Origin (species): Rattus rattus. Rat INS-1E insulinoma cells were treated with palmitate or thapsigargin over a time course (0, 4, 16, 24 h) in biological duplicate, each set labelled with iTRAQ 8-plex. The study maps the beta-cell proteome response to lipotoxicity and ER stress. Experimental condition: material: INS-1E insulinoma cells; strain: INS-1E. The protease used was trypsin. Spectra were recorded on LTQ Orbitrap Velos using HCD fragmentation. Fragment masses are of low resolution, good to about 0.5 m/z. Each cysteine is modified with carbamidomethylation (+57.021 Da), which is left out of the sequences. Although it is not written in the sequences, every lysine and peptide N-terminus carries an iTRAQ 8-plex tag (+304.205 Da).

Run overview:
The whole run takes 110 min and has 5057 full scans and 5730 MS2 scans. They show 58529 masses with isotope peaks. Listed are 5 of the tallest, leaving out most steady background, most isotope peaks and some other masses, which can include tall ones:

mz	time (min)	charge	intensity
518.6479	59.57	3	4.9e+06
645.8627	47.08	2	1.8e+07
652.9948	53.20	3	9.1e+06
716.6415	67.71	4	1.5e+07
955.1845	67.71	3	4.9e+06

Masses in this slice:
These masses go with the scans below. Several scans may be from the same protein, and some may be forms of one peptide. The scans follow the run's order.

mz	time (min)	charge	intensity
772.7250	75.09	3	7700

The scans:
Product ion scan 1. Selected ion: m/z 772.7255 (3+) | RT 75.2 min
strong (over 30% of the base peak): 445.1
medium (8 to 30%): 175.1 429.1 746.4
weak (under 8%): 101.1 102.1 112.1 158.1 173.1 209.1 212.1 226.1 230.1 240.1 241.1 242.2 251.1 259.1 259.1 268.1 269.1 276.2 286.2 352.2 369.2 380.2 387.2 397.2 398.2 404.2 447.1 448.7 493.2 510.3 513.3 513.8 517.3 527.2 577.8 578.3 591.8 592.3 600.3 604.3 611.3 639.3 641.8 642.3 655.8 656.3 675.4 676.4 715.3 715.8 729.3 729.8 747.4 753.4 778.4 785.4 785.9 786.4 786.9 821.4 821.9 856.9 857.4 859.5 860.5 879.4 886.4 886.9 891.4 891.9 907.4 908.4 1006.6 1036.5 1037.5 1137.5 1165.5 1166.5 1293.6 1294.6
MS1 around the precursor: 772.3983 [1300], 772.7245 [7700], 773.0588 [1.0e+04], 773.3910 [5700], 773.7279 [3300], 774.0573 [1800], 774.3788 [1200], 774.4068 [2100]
Explained peaks: none made
First choice: no reliable match

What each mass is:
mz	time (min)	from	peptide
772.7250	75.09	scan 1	unassigned